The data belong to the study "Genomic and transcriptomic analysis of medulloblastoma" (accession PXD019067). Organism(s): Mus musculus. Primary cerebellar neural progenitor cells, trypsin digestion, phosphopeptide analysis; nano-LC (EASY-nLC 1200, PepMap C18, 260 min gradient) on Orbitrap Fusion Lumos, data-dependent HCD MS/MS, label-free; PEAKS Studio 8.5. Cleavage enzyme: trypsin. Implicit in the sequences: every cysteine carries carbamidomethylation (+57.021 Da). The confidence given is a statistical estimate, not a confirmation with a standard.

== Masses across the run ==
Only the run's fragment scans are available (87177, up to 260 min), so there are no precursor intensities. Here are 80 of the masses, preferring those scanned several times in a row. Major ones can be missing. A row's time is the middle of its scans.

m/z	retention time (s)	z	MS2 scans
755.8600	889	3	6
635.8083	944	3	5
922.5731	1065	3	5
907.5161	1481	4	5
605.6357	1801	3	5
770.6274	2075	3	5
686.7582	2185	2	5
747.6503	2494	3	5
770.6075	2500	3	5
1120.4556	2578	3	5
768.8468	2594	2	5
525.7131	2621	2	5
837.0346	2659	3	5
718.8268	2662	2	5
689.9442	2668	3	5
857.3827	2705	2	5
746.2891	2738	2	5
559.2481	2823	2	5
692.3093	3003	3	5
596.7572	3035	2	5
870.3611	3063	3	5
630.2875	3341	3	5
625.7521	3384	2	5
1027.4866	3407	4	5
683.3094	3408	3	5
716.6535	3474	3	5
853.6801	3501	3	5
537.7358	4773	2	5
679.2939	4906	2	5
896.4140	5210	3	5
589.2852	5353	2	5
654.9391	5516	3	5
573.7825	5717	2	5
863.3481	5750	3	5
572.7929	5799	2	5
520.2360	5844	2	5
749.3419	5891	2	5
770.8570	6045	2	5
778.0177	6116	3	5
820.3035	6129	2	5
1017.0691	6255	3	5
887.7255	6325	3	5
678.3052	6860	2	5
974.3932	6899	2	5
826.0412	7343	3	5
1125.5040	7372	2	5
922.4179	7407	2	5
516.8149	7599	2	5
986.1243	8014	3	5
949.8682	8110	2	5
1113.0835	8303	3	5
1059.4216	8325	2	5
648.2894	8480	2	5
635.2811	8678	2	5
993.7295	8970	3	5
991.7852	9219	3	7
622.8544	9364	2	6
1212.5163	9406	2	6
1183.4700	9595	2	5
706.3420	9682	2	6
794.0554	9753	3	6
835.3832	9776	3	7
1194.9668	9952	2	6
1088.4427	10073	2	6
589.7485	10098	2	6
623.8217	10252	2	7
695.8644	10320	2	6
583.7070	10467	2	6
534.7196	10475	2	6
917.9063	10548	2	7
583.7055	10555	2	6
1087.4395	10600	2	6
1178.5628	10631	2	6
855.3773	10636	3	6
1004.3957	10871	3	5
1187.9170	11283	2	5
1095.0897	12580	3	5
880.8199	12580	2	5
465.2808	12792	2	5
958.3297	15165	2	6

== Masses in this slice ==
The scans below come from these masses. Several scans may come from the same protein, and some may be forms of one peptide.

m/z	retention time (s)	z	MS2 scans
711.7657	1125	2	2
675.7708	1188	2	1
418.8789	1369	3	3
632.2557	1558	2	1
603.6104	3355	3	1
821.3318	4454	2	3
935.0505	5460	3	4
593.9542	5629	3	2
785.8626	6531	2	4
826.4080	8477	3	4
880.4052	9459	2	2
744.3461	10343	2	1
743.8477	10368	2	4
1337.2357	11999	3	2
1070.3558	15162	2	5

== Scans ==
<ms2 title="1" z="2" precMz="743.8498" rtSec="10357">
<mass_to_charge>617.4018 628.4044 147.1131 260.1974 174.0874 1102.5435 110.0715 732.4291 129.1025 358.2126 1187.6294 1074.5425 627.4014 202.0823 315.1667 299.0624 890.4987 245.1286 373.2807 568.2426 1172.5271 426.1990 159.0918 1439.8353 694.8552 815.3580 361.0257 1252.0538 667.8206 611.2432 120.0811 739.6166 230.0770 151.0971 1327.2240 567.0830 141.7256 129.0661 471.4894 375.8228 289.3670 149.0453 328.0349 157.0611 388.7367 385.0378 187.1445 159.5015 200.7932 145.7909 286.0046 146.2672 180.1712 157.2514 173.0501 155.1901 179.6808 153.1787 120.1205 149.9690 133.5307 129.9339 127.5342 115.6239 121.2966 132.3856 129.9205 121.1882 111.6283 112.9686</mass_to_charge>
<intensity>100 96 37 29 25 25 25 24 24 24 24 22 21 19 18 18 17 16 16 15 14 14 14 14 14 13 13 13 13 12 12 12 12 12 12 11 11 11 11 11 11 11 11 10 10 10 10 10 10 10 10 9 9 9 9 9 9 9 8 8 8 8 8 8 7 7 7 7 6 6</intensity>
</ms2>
First choice: NSLS[Phospho]DSADPFLIK
ID confidence: 0.95
Other possibilities: none
Fragment ions: y1 (147.1131); y2 (260.1974); y3 (373.2807); y5 (617.4018); y6 (732.4291); y8 (890.4987); y10 (1172.5271); b2 (202.0823); b3 (315.1667); y1-H2O (129.1025); y10-H3PO4 (1074.5425); y11-H3PO4 (1187.6294); a2 (174.0874); precursor-H3PO4 2+ (694.8552); int. PFL (358.2126); imm. F (120.0811)

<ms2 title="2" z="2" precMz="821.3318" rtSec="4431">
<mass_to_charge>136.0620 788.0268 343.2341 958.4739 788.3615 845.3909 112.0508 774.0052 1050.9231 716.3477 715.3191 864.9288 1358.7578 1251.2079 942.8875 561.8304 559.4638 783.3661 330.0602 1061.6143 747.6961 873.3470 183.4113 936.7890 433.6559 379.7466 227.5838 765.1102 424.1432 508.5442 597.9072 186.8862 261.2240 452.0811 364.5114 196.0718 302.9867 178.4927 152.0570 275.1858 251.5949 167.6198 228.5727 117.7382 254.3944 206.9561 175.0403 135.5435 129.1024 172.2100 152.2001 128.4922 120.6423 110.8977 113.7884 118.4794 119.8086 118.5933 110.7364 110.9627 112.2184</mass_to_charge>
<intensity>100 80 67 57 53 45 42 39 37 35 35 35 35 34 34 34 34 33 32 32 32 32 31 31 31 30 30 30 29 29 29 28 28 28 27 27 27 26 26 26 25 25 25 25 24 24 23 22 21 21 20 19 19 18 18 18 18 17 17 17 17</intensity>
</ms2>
First choice: GGSS[Phospho]GEELEDEEPVK
ID confidence: 0.70
Other possibilities: GGS[Phospho]SGEELEDEEPVK 0.20
The doubt is over which residue is modified.
Fragment ions (first sequence): y3 (343.2341); y6 (716.3477); y7 (845.3909); y8 (958.4739); y1-H2O (129.1024); y13-H3PO4 2+ (715.3191)

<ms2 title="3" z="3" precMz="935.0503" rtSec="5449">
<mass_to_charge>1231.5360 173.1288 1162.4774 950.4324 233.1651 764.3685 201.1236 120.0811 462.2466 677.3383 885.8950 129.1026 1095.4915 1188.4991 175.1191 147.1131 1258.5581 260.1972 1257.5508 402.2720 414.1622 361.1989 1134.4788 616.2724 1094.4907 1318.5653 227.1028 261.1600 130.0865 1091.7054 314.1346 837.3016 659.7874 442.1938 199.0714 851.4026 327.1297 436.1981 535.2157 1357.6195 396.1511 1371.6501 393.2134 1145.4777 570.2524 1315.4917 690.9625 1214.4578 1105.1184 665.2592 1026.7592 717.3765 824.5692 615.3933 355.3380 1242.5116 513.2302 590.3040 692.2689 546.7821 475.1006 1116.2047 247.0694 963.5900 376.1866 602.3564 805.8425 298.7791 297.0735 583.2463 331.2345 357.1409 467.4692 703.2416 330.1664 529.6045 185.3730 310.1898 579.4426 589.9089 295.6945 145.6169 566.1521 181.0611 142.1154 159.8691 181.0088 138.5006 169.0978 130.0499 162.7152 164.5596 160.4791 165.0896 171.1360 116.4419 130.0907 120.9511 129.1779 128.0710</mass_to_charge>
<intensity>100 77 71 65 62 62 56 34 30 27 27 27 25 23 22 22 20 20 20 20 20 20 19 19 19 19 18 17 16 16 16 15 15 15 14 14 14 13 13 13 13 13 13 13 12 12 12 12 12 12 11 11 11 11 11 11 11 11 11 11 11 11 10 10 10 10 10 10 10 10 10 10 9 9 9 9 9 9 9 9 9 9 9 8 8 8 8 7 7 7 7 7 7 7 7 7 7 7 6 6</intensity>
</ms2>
First choice: SLEPESQQSSAENSPS[Phospho]DGESSQTWR
ID confidence: 0.99
Other possibilities: none
Fragment ions: y1 (175.1191); y2 (361.1989); y3 (462.2466); y4 (590.3040); y5 (677.3383); y6 (764.3685); y8 (950.4324); y11 2+ (665.2592); b2 (201.1236); b3 (330.1664); y10-H3PO4 (1134.4788); y10-H2O (1214.4578); y11-H3PO4 (1231.5360); y11-H3PO4 2+ (616.2724); y12-H3PO4 (1318.5653); y12-H3PO4 2+ (659.7874); y22-H3PO4 2+ (1188.4991); a2 (173.1288); int. PES (314.1346); int. PESQ (442.1938); int. PS[Phospho]DGE (566.1521); int. PESQQ (570.2524)

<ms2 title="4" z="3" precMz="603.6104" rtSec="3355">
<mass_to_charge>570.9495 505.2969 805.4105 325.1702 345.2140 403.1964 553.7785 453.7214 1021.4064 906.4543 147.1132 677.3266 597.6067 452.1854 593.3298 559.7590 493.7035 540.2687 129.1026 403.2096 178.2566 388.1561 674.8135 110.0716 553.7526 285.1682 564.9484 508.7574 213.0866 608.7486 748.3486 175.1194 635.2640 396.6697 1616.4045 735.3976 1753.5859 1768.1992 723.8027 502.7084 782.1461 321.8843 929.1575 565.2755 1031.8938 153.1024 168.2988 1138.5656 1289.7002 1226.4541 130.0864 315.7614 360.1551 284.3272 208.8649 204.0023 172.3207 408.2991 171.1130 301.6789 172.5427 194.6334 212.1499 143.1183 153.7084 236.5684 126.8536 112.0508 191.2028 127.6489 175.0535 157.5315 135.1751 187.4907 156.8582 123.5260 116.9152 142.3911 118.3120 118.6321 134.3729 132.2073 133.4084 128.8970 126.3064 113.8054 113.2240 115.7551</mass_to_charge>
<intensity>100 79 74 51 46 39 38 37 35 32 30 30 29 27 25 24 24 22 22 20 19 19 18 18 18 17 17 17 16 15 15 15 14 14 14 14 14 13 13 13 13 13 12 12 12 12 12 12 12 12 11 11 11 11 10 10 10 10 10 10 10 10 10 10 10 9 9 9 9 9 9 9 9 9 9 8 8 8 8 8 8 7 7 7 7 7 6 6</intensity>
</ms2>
First choice: RQS[Phospho]WHQTPDFTPTK
ID confidence: 0.99
Other possibilities: none
Fragment ions: y1 (147.1132); y3 (345.2140); y5 (593.3298); y7 (805.4105); y7 2+ (403.2096); y8 (906.4543); b2 (285.1682); b5 2+ (388.1561); b6 2+ (452.1854); b7 2+ (502.7084); b9 2+ (608.7486); y1-H2O (129.1026); y1-NH3 (130.0864); y9-H2O 2+ (508.7574); b4-H3PO4 (540.2687); b5-H3PO4 (677.3266); b6-H3PO4 2+ (403.1964); b7-H3PO4 2+ (453.7214); b7-H2O 2+ (493.7035); b9-H3PO4 2+ (559.7590); b11-H2O 2+ (723.8027); precursor-H3PO4 3+ (570.9495); precursor-H2O 3+ (597.6067); int. PD (213.0866); int. PDF (360.1551); imm. H (110.0716)

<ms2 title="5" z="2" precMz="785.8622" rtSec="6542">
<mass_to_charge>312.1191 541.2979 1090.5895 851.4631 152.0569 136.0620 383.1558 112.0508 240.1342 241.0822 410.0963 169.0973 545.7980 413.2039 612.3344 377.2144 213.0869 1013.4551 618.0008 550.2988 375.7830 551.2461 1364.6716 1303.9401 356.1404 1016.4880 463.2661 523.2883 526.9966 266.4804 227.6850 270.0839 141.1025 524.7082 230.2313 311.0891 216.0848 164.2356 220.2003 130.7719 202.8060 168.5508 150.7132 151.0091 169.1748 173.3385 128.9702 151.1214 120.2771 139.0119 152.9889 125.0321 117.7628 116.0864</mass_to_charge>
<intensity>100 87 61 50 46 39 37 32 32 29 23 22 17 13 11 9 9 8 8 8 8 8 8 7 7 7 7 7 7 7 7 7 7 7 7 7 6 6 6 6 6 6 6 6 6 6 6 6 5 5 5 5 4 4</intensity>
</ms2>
First choice: [Acetyl]-S[Phospho]EAAPAAPAAAPPAEK
ID confidence: 0.90
Other possibilities: none
Fragment ions: y5 (541.2979); y6 (612.3344); y9 (851.4631); y12 (1090.5895); y12 2+ (545.7980); b3 (410.0963); y5-H2O (523.2883); b2-H3PO4 (241.0822); b3-H3PO4 (312.1191); b4-H3PO4 (383.1558); b6-H3PO4 (551.2461); int. AP-CO (141.1025); int. AP (169.0973); int. AAP (240.1342)

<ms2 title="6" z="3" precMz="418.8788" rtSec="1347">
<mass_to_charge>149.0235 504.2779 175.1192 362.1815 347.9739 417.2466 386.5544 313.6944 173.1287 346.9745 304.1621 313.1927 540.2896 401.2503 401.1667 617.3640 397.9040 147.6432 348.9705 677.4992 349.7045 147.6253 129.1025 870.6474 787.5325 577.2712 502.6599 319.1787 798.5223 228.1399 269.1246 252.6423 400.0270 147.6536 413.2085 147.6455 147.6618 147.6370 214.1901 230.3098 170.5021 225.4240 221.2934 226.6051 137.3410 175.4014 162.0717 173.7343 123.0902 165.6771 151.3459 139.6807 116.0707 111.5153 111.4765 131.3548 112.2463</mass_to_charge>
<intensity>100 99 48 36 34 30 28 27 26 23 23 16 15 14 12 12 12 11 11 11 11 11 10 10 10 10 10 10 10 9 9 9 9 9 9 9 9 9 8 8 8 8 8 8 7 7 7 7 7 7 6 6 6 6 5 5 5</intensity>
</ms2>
First choice: KRS[Phospho]EGLSLER
ID confidence: 0.99
Other possibilities: none
Fragment ions: y1 (175.1192); y2 (304.1621); y3 (417.2466); y4 (504.2779); y4 2+ (252.6423); y5 (617.3640); b3 2+ (226.6051); b5-H3PO4 (540.2896)

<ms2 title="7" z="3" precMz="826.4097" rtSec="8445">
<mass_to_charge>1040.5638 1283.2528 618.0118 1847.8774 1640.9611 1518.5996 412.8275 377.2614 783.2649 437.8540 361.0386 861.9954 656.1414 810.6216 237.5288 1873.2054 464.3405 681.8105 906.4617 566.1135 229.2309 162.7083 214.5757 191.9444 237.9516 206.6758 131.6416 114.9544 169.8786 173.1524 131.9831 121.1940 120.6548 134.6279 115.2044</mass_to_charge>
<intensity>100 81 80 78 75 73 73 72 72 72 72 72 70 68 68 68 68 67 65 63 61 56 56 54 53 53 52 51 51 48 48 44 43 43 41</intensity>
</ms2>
First choice: unassigned

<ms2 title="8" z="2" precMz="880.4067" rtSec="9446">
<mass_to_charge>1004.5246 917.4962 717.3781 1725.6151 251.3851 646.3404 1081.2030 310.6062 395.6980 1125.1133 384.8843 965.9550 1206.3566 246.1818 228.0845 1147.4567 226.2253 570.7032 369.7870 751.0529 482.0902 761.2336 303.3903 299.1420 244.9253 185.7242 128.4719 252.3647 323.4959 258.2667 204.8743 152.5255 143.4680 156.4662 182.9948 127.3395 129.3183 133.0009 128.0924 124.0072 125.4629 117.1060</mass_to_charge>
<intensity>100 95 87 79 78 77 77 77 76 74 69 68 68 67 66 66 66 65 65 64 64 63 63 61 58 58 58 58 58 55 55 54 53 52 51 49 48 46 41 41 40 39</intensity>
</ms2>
First choice: SSSET[Phospho]ALSSLAGDDIVK
ID confidence: 0.35
Other possibilities: S[Phospho]SSETALSSLAGDDIVK 0.35; SSS[Phospho]ETALSSLAGDDIVK 0.10; SS[Phospho]SETALSSLAGDDIVK 0.10
The doubt is over which residue is modified.
Fragment ions (first sequence): y2 (246.1818); y6 (646.3404); y7 (717.3781); y9 (917.4962); y10 (1004.5246)

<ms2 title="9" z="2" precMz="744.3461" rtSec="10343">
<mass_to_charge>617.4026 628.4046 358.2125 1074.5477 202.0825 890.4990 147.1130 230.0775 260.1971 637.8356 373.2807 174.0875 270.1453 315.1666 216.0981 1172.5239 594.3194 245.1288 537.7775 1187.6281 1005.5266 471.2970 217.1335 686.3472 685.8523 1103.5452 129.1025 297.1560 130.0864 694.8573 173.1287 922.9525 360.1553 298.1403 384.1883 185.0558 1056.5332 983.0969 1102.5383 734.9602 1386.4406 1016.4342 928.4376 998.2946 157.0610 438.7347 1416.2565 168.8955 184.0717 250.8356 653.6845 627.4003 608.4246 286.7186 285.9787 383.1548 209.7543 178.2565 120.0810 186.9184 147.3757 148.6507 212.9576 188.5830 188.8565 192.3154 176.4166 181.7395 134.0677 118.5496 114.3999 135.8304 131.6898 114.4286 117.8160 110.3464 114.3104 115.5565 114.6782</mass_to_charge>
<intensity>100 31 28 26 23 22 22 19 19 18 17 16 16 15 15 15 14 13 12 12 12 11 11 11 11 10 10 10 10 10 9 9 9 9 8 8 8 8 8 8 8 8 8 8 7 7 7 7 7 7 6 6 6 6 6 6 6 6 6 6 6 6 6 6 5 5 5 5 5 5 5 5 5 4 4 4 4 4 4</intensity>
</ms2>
First choice: NSLS[Phospho]DSADPFLIK isolated at M+1
ID confidence: 0.98
Other possibilities: none
Fragment ions: y1 (147.1130); y2 (260.1971); y3 (373.2807); y5 (617.4026); y8 (890.4990); y9 (1005.5266); y10 (1172.5239); b2 (202.0825); b3 (315.1666); y1-H2O (129.1025); y1-NH3 (130.0864); y10-H3PO4 (1074.5477); y10-H3PO4 2+ (537.7775); y11-H3PO4 (1187.6281); y11-H3PO4 2+ (594.3194); y12-H3PO4 2+ (637.8356); b2-H2O (184.0717); b2-NH3 (185.0558); b3-H2O (297.1560); b3-NH3 (298.1403); b4-H3PO4 (384.1883); b10-H3PO4 (1016.4342); a2 (174.0875); precursor-H3PO4 2+ (694.8573); int. PF-CO (217.1335); int. PF (245.1288); int. PFL (358.2125); int. DPF (360.1553); int. PFLI (471.2970); imm. F (120.0810)

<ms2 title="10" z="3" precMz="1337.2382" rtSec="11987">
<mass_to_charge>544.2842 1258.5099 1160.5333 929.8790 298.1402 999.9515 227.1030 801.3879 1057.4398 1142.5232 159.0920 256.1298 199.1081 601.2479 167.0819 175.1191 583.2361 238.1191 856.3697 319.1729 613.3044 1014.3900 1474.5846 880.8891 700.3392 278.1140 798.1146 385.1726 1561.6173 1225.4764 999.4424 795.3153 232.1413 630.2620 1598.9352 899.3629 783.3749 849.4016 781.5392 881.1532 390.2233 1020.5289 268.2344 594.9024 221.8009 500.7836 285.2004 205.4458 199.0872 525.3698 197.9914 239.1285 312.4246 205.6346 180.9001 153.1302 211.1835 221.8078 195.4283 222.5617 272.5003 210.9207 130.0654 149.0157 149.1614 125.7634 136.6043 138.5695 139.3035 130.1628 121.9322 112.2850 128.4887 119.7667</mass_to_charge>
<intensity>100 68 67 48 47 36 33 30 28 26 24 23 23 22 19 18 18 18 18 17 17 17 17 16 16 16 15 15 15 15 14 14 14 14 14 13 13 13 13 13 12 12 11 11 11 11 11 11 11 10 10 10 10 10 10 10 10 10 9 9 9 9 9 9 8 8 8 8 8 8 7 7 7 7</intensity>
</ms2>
First choice: VLGDAYSELSENSESWEPSAPEASSEPFDTSS[Phospho]PQSGR
ID confidence: 0.90
Other possibilities: none
Fragment ions: y1 (175.1191); y2 (232.1413); y3 (319.1729); y5 (544.2842); y8 (899.3629); y9 (1014.3900); y11 (1258.5099); y13 (1474.5846); y14 (1561.6173); y17 2+ (929.8790); y20 2+ (1057.4398); y6-H3PO4 (613.3044); y7-H3PO4 (700.3392); y8-H3PO4 (801.3879); y11-H3PO4 (1160.5333); y17-H3PO4 2+ (880.8891); int. EP-CO (199.1081); int. EP (227.1030); int. PSA-H2O (238.1191); int. PSA (256.1298); int. APE (298.1402); int. EPSA (385.1726); int. PEASSE (601.2479); imm. W (159.0920)

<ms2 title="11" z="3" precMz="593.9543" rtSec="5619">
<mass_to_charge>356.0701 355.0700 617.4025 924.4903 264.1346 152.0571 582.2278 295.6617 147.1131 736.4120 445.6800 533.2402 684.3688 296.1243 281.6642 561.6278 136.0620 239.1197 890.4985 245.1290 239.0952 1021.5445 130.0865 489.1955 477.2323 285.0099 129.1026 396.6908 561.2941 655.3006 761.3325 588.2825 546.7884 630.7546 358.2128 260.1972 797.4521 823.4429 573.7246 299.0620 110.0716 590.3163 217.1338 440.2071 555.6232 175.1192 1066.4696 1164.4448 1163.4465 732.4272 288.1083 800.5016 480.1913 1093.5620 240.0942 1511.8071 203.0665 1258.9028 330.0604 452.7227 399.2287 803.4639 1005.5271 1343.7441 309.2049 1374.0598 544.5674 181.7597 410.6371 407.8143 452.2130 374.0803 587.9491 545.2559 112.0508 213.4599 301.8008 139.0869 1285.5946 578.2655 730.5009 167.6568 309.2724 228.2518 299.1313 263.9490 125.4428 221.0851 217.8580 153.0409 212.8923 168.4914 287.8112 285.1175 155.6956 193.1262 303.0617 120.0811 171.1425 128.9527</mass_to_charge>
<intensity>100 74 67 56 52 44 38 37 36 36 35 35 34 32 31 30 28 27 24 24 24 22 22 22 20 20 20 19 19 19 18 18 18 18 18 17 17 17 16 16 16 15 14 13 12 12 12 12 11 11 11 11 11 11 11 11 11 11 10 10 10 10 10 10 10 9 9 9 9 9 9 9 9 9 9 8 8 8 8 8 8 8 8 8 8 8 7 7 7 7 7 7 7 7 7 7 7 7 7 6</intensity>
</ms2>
Against scan 1, this peptide measures about 293.16 Da heavier. The peaks in common include scan 1's y1, y2, y5, y6 and y8.
First choice: HRNS[Phospho]LSDSADPFLIK
ID confidence: 0.99
Other possibilities: none
Fragment ions: y1 (147.1131); y2 (260.1972); y5 (617.4025); y5 2+ (309.2049); y6 (732.4272); y7 (803.4639); y8 (890.4985); y9 (1005.5271); y10 2+ (546.7884); b4 2+ (288.1083); b7 2+ (445.6800); b8 2+ (489.1955); b10 (1163.4465); b10 2+ (582.2278); b11 2+ (630.7546); y1-H2O (129.1026); y1-NH3 (130.0865); b4-H3PO4 (477.2323); b4-H3PO4 2+ (239.1197); b5-H3PO4 (590.3163); b5-H3PO4 2+ (295.6617); b7-H3PO4 2+ (396.6908); b8-H3PO4 2+ (440.2071); b8-H2O 2+ (480.1913); b10-H3PO4 2+ (533.2402); b12-H3PO4 2+ (655.3006); precursor-H3PO4 3+ (561.2941); precursor-H2O 3+ (587.9491); precursor-NH3 3+ (588.2825); int. PFL (358.2128); imm. H (110.0716); imm. F (120.0811); precursor-H3PO4 3+ 13C (561.6278); b10 13C (1164.4448)

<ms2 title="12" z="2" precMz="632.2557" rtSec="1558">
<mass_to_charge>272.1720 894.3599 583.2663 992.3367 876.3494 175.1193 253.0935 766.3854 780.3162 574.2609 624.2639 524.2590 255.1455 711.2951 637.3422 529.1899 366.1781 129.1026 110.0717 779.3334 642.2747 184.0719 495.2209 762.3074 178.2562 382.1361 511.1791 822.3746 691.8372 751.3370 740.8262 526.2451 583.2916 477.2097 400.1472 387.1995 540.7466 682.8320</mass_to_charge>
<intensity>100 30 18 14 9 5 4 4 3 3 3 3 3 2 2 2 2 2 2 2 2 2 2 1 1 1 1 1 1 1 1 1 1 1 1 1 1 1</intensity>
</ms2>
First choice: GGS[Phospho]SEELHDPR
ID confidence: 0.65
Other possibilities: GGSS[Phospho]EELHDPR 0.35
The doubt is over which residue is modified.
Fragment ions (first sequence): y1 (175.1193); y2 (272.1720); y3 (387.1995); y4 (524.2590); y5 (637.3422); y6 (766.3854); b9 (992.3367); y2-NH3 (255.1455); y9-H3PO4 2+ (526.2451); b3-H3PO4 (184.0719); b5-H3PO4 (400.1472); b6-H3PO4 (529.1899); b7-H3PO4 (642.2747); b8-H3PO4 (779.3334); b9-H3PO4 (894.3599); precursor-H3PO4 2+ (583.2663); int. HD (253.0935); int. LHD (366.1781); int. ELHD (495.2209); imm. H (110.0717)

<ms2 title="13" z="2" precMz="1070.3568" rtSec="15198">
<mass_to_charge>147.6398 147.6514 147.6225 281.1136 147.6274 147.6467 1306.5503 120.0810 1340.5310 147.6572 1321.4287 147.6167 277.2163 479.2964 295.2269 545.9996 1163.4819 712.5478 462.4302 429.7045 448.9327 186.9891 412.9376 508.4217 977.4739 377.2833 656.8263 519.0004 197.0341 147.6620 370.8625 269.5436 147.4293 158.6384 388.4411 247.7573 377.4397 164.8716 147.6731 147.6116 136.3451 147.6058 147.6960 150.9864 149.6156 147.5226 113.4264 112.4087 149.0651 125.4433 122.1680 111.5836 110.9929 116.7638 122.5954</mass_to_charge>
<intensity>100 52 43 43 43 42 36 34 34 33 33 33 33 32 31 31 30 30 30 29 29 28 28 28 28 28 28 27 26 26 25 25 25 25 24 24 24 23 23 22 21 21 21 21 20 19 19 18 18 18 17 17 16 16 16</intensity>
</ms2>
First choice: unidentified

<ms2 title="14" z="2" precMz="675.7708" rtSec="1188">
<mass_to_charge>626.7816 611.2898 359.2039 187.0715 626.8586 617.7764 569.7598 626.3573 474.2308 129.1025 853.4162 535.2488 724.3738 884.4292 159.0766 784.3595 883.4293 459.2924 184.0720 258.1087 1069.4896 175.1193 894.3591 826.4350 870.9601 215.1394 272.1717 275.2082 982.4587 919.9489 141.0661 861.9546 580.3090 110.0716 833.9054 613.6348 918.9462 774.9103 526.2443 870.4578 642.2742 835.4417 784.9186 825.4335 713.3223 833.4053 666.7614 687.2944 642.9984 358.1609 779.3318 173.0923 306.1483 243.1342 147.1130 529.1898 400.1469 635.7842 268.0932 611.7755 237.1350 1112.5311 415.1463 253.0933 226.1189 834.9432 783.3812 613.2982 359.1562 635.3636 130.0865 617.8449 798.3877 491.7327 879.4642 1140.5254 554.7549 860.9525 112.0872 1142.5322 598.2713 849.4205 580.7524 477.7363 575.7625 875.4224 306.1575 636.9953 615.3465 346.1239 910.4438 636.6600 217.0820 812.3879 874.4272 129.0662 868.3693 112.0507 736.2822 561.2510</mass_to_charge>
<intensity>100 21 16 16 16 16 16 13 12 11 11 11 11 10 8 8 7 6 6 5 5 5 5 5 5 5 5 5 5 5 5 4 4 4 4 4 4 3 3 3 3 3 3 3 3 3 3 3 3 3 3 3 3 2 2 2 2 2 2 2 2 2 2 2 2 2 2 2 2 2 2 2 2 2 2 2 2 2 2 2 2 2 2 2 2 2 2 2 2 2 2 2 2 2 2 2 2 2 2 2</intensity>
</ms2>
First choice: GGS[Phospho]SEELHDSPR
ID confidence: 0.98
Other possibilities: none
Fragment ions: y1 (175.1193); y2 (272.1717); y3 (359.2039); y4 (474.2308); y5 (611.2898); y6 (724.3738); y7 (853.4162); y8 (982.4587); y8 2+ (491.7327); y9 (1069.4896); y9 2+ (535.2488); y9-H2O 2+ (526.2443); y10-H3PO4 2+ (569.7598); y11-H3PO4 2+ (598.2713); b3-H3PO4 (184.0720); b5-H3PO4 (400.1469); b6-H3PO4 (529.1898); b7-H3PO4 (642.2742); b8-H3PO4 (779.3318); b9-H3PO4 (894.3591); precursor-H3PO4 2+ (626.7816); precursor-H2O 2+ (666.7614); int. EL-CO (215.1394); int. SE (217.0820); int. EL (243.1342); int. HD (253.0933); int. SEE (346.1239); imm. H (110.0716); imm. R-NH3 (112.0872)

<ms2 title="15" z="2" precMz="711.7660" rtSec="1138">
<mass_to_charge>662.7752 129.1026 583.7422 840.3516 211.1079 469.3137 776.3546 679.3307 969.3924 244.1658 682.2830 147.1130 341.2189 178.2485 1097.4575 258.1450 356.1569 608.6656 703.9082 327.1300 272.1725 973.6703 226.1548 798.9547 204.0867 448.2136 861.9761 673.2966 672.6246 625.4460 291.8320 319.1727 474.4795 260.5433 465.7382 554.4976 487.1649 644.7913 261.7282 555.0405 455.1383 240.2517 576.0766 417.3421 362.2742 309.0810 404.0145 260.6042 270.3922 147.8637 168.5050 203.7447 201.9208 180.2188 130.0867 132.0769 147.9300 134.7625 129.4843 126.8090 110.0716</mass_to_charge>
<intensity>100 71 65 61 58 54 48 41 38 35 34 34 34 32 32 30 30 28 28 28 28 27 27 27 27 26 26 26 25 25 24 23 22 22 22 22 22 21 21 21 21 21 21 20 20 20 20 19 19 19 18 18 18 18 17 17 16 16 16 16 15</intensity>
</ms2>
First choice: TGS[Phospho]QEGTSM[Oxidation]EGSR
ID confidence: 0.75
Other possibilities: T[Phospho]GSQEGTSM[Oxidation]EGSR 0.25
The doubt is over which residue is modified.
Fragment ions (first sequence): y3 (319.1727); y4 (448.2136); y6 (682.2830); y8 (840.3516); y9 (969.3924); y10 (1097.4575); y8-CH4SO (776.3546); y11-H3PO4 2+ (583.7422); b4-H3PO4 (356.1569); precursor-H3PO4 2+ (662.7752)

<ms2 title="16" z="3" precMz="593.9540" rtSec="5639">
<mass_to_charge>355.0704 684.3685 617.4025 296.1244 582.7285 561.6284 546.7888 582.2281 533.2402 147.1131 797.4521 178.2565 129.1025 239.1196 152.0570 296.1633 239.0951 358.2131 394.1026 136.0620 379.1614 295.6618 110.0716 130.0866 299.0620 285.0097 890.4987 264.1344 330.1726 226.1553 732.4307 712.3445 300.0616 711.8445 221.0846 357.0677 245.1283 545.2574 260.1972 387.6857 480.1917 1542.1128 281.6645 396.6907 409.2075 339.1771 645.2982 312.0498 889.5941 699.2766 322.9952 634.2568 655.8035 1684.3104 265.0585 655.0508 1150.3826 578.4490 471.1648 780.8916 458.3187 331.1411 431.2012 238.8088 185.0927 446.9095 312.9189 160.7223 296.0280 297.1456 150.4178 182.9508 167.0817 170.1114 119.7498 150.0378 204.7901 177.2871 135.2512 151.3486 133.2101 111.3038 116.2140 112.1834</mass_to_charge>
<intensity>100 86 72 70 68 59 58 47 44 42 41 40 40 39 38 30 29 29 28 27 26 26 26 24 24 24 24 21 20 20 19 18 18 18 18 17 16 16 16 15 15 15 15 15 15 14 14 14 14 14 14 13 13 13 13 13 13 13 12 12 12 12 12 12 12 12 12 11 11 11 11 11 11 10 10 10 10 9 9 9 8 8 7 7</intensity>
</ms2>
Same precursor as scan 11 and at about the same time. Shared peaks include scan 11's b10 2+, y1, y2, y5, y6, y8 and y10 2+.
First choice: HRNS[Phospho]LSDSADPFLIK
ID confidence: 0.99
Other possibilities: none
Fragment ions: y1 (147.1131); y2 (260.1972); y5 (617.4025); y6 (732.4307); y8 (890.4987); y10 2+ (546.7888); b10 2+ (582.2281); y1-H2O (129.1025); y1-NH3 (130.0866); b4-H3PO4 2+ (239.1196); b5-H3PO4 2+ (295.6618); b6-H3PO4 2+ (339.1771); b6-H2O 2+ (379.1614); b7-H3PO4 2+ (396.6907); b8-H2O 2+ (480.1917); b10-H3PO4 2+ (533.2402); b13-H3PO4 2+ (711.8445); int. PFL (358.2131); imm. H (110.0716); b10 2+ 13C (582.7285); b13-H3PO4 2+ 13C (712.3445)

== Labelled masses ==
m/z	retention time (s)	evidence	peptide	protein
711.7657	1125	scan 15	TGS[Phospho]QEGTSM[Oxidation]EGSR (site uncertain)	Hid1
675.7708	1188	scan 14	GGS[Phospho]SEELHDSPR	Hdgfl2
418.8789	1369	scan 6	KRS[Phospho]EGLSLER	Hdgfl2
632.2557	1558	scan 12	GGS[Phospho]SEELHDPR (site uncertain)	a variant or close relative of Hdgfl2
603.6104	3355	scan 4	RQS[Phospho]WHQTPDFTPTK	Zhx3
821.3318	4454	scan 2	GGSS[Phospho]GEELEDEEPVK (site uncertain)	Hdgfl2
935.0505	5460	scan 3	SLEPESQQSSAENSPS[Phospho]DGESSQTWR	Hid1
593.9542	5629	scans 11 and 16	HRNS[Phospho]LSDSADPFLIK	Tle6
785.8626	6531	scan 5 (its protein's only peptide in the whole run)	[Acetyl]-S[Phospho]EAAPAAPAAAPPAEK	H1-2 (rests on one peptide)
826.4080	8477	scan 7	no label	-
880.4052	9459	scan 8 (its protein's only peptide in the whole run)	SSSET[Phospho]ALSSLAGDDIVK (site uncertain)	Cdr2 (rests on one peptide)
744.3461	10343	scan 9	NSLS[Phospho]DSADPFLIK isolated at M+1	Tle6
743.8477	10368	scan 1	NSLS[Phospho]DSADPFLIK	Tle6
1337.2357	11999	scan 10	VLGDAYSELSENSESWEPSAPEASSEPFDTSS[Phospho]PQSGR	Zhx3
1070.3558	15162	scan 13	no label	-

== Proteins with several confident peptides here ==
- Scans 1, 9, 11 and 16: 2 peptides of Transducin-like enhancer protein 6 (Tle6, Q9WVB3). These scans cover residues 206-220 of its 581 residues.
- Scans 2, 6, 12 and 14: 4 peptides of Hepatoma-derived growth factor-related protein 2 (Hdgfl2, Q3UMU9) or of its close relatives.
- Scans 3 and 15: 2 peptides of Protein HID1 (Hid1, Q8R1F6). These scans cover residues 591-603 and 640-664 of its 788 residues.
- Scans 4 and 10: 2 peptides of Zinc fingers and homeoboxes protein 3 (Zhx3, Q8C0Q2). These scans cover residues 597-610 and 910-946 of its 951 residues.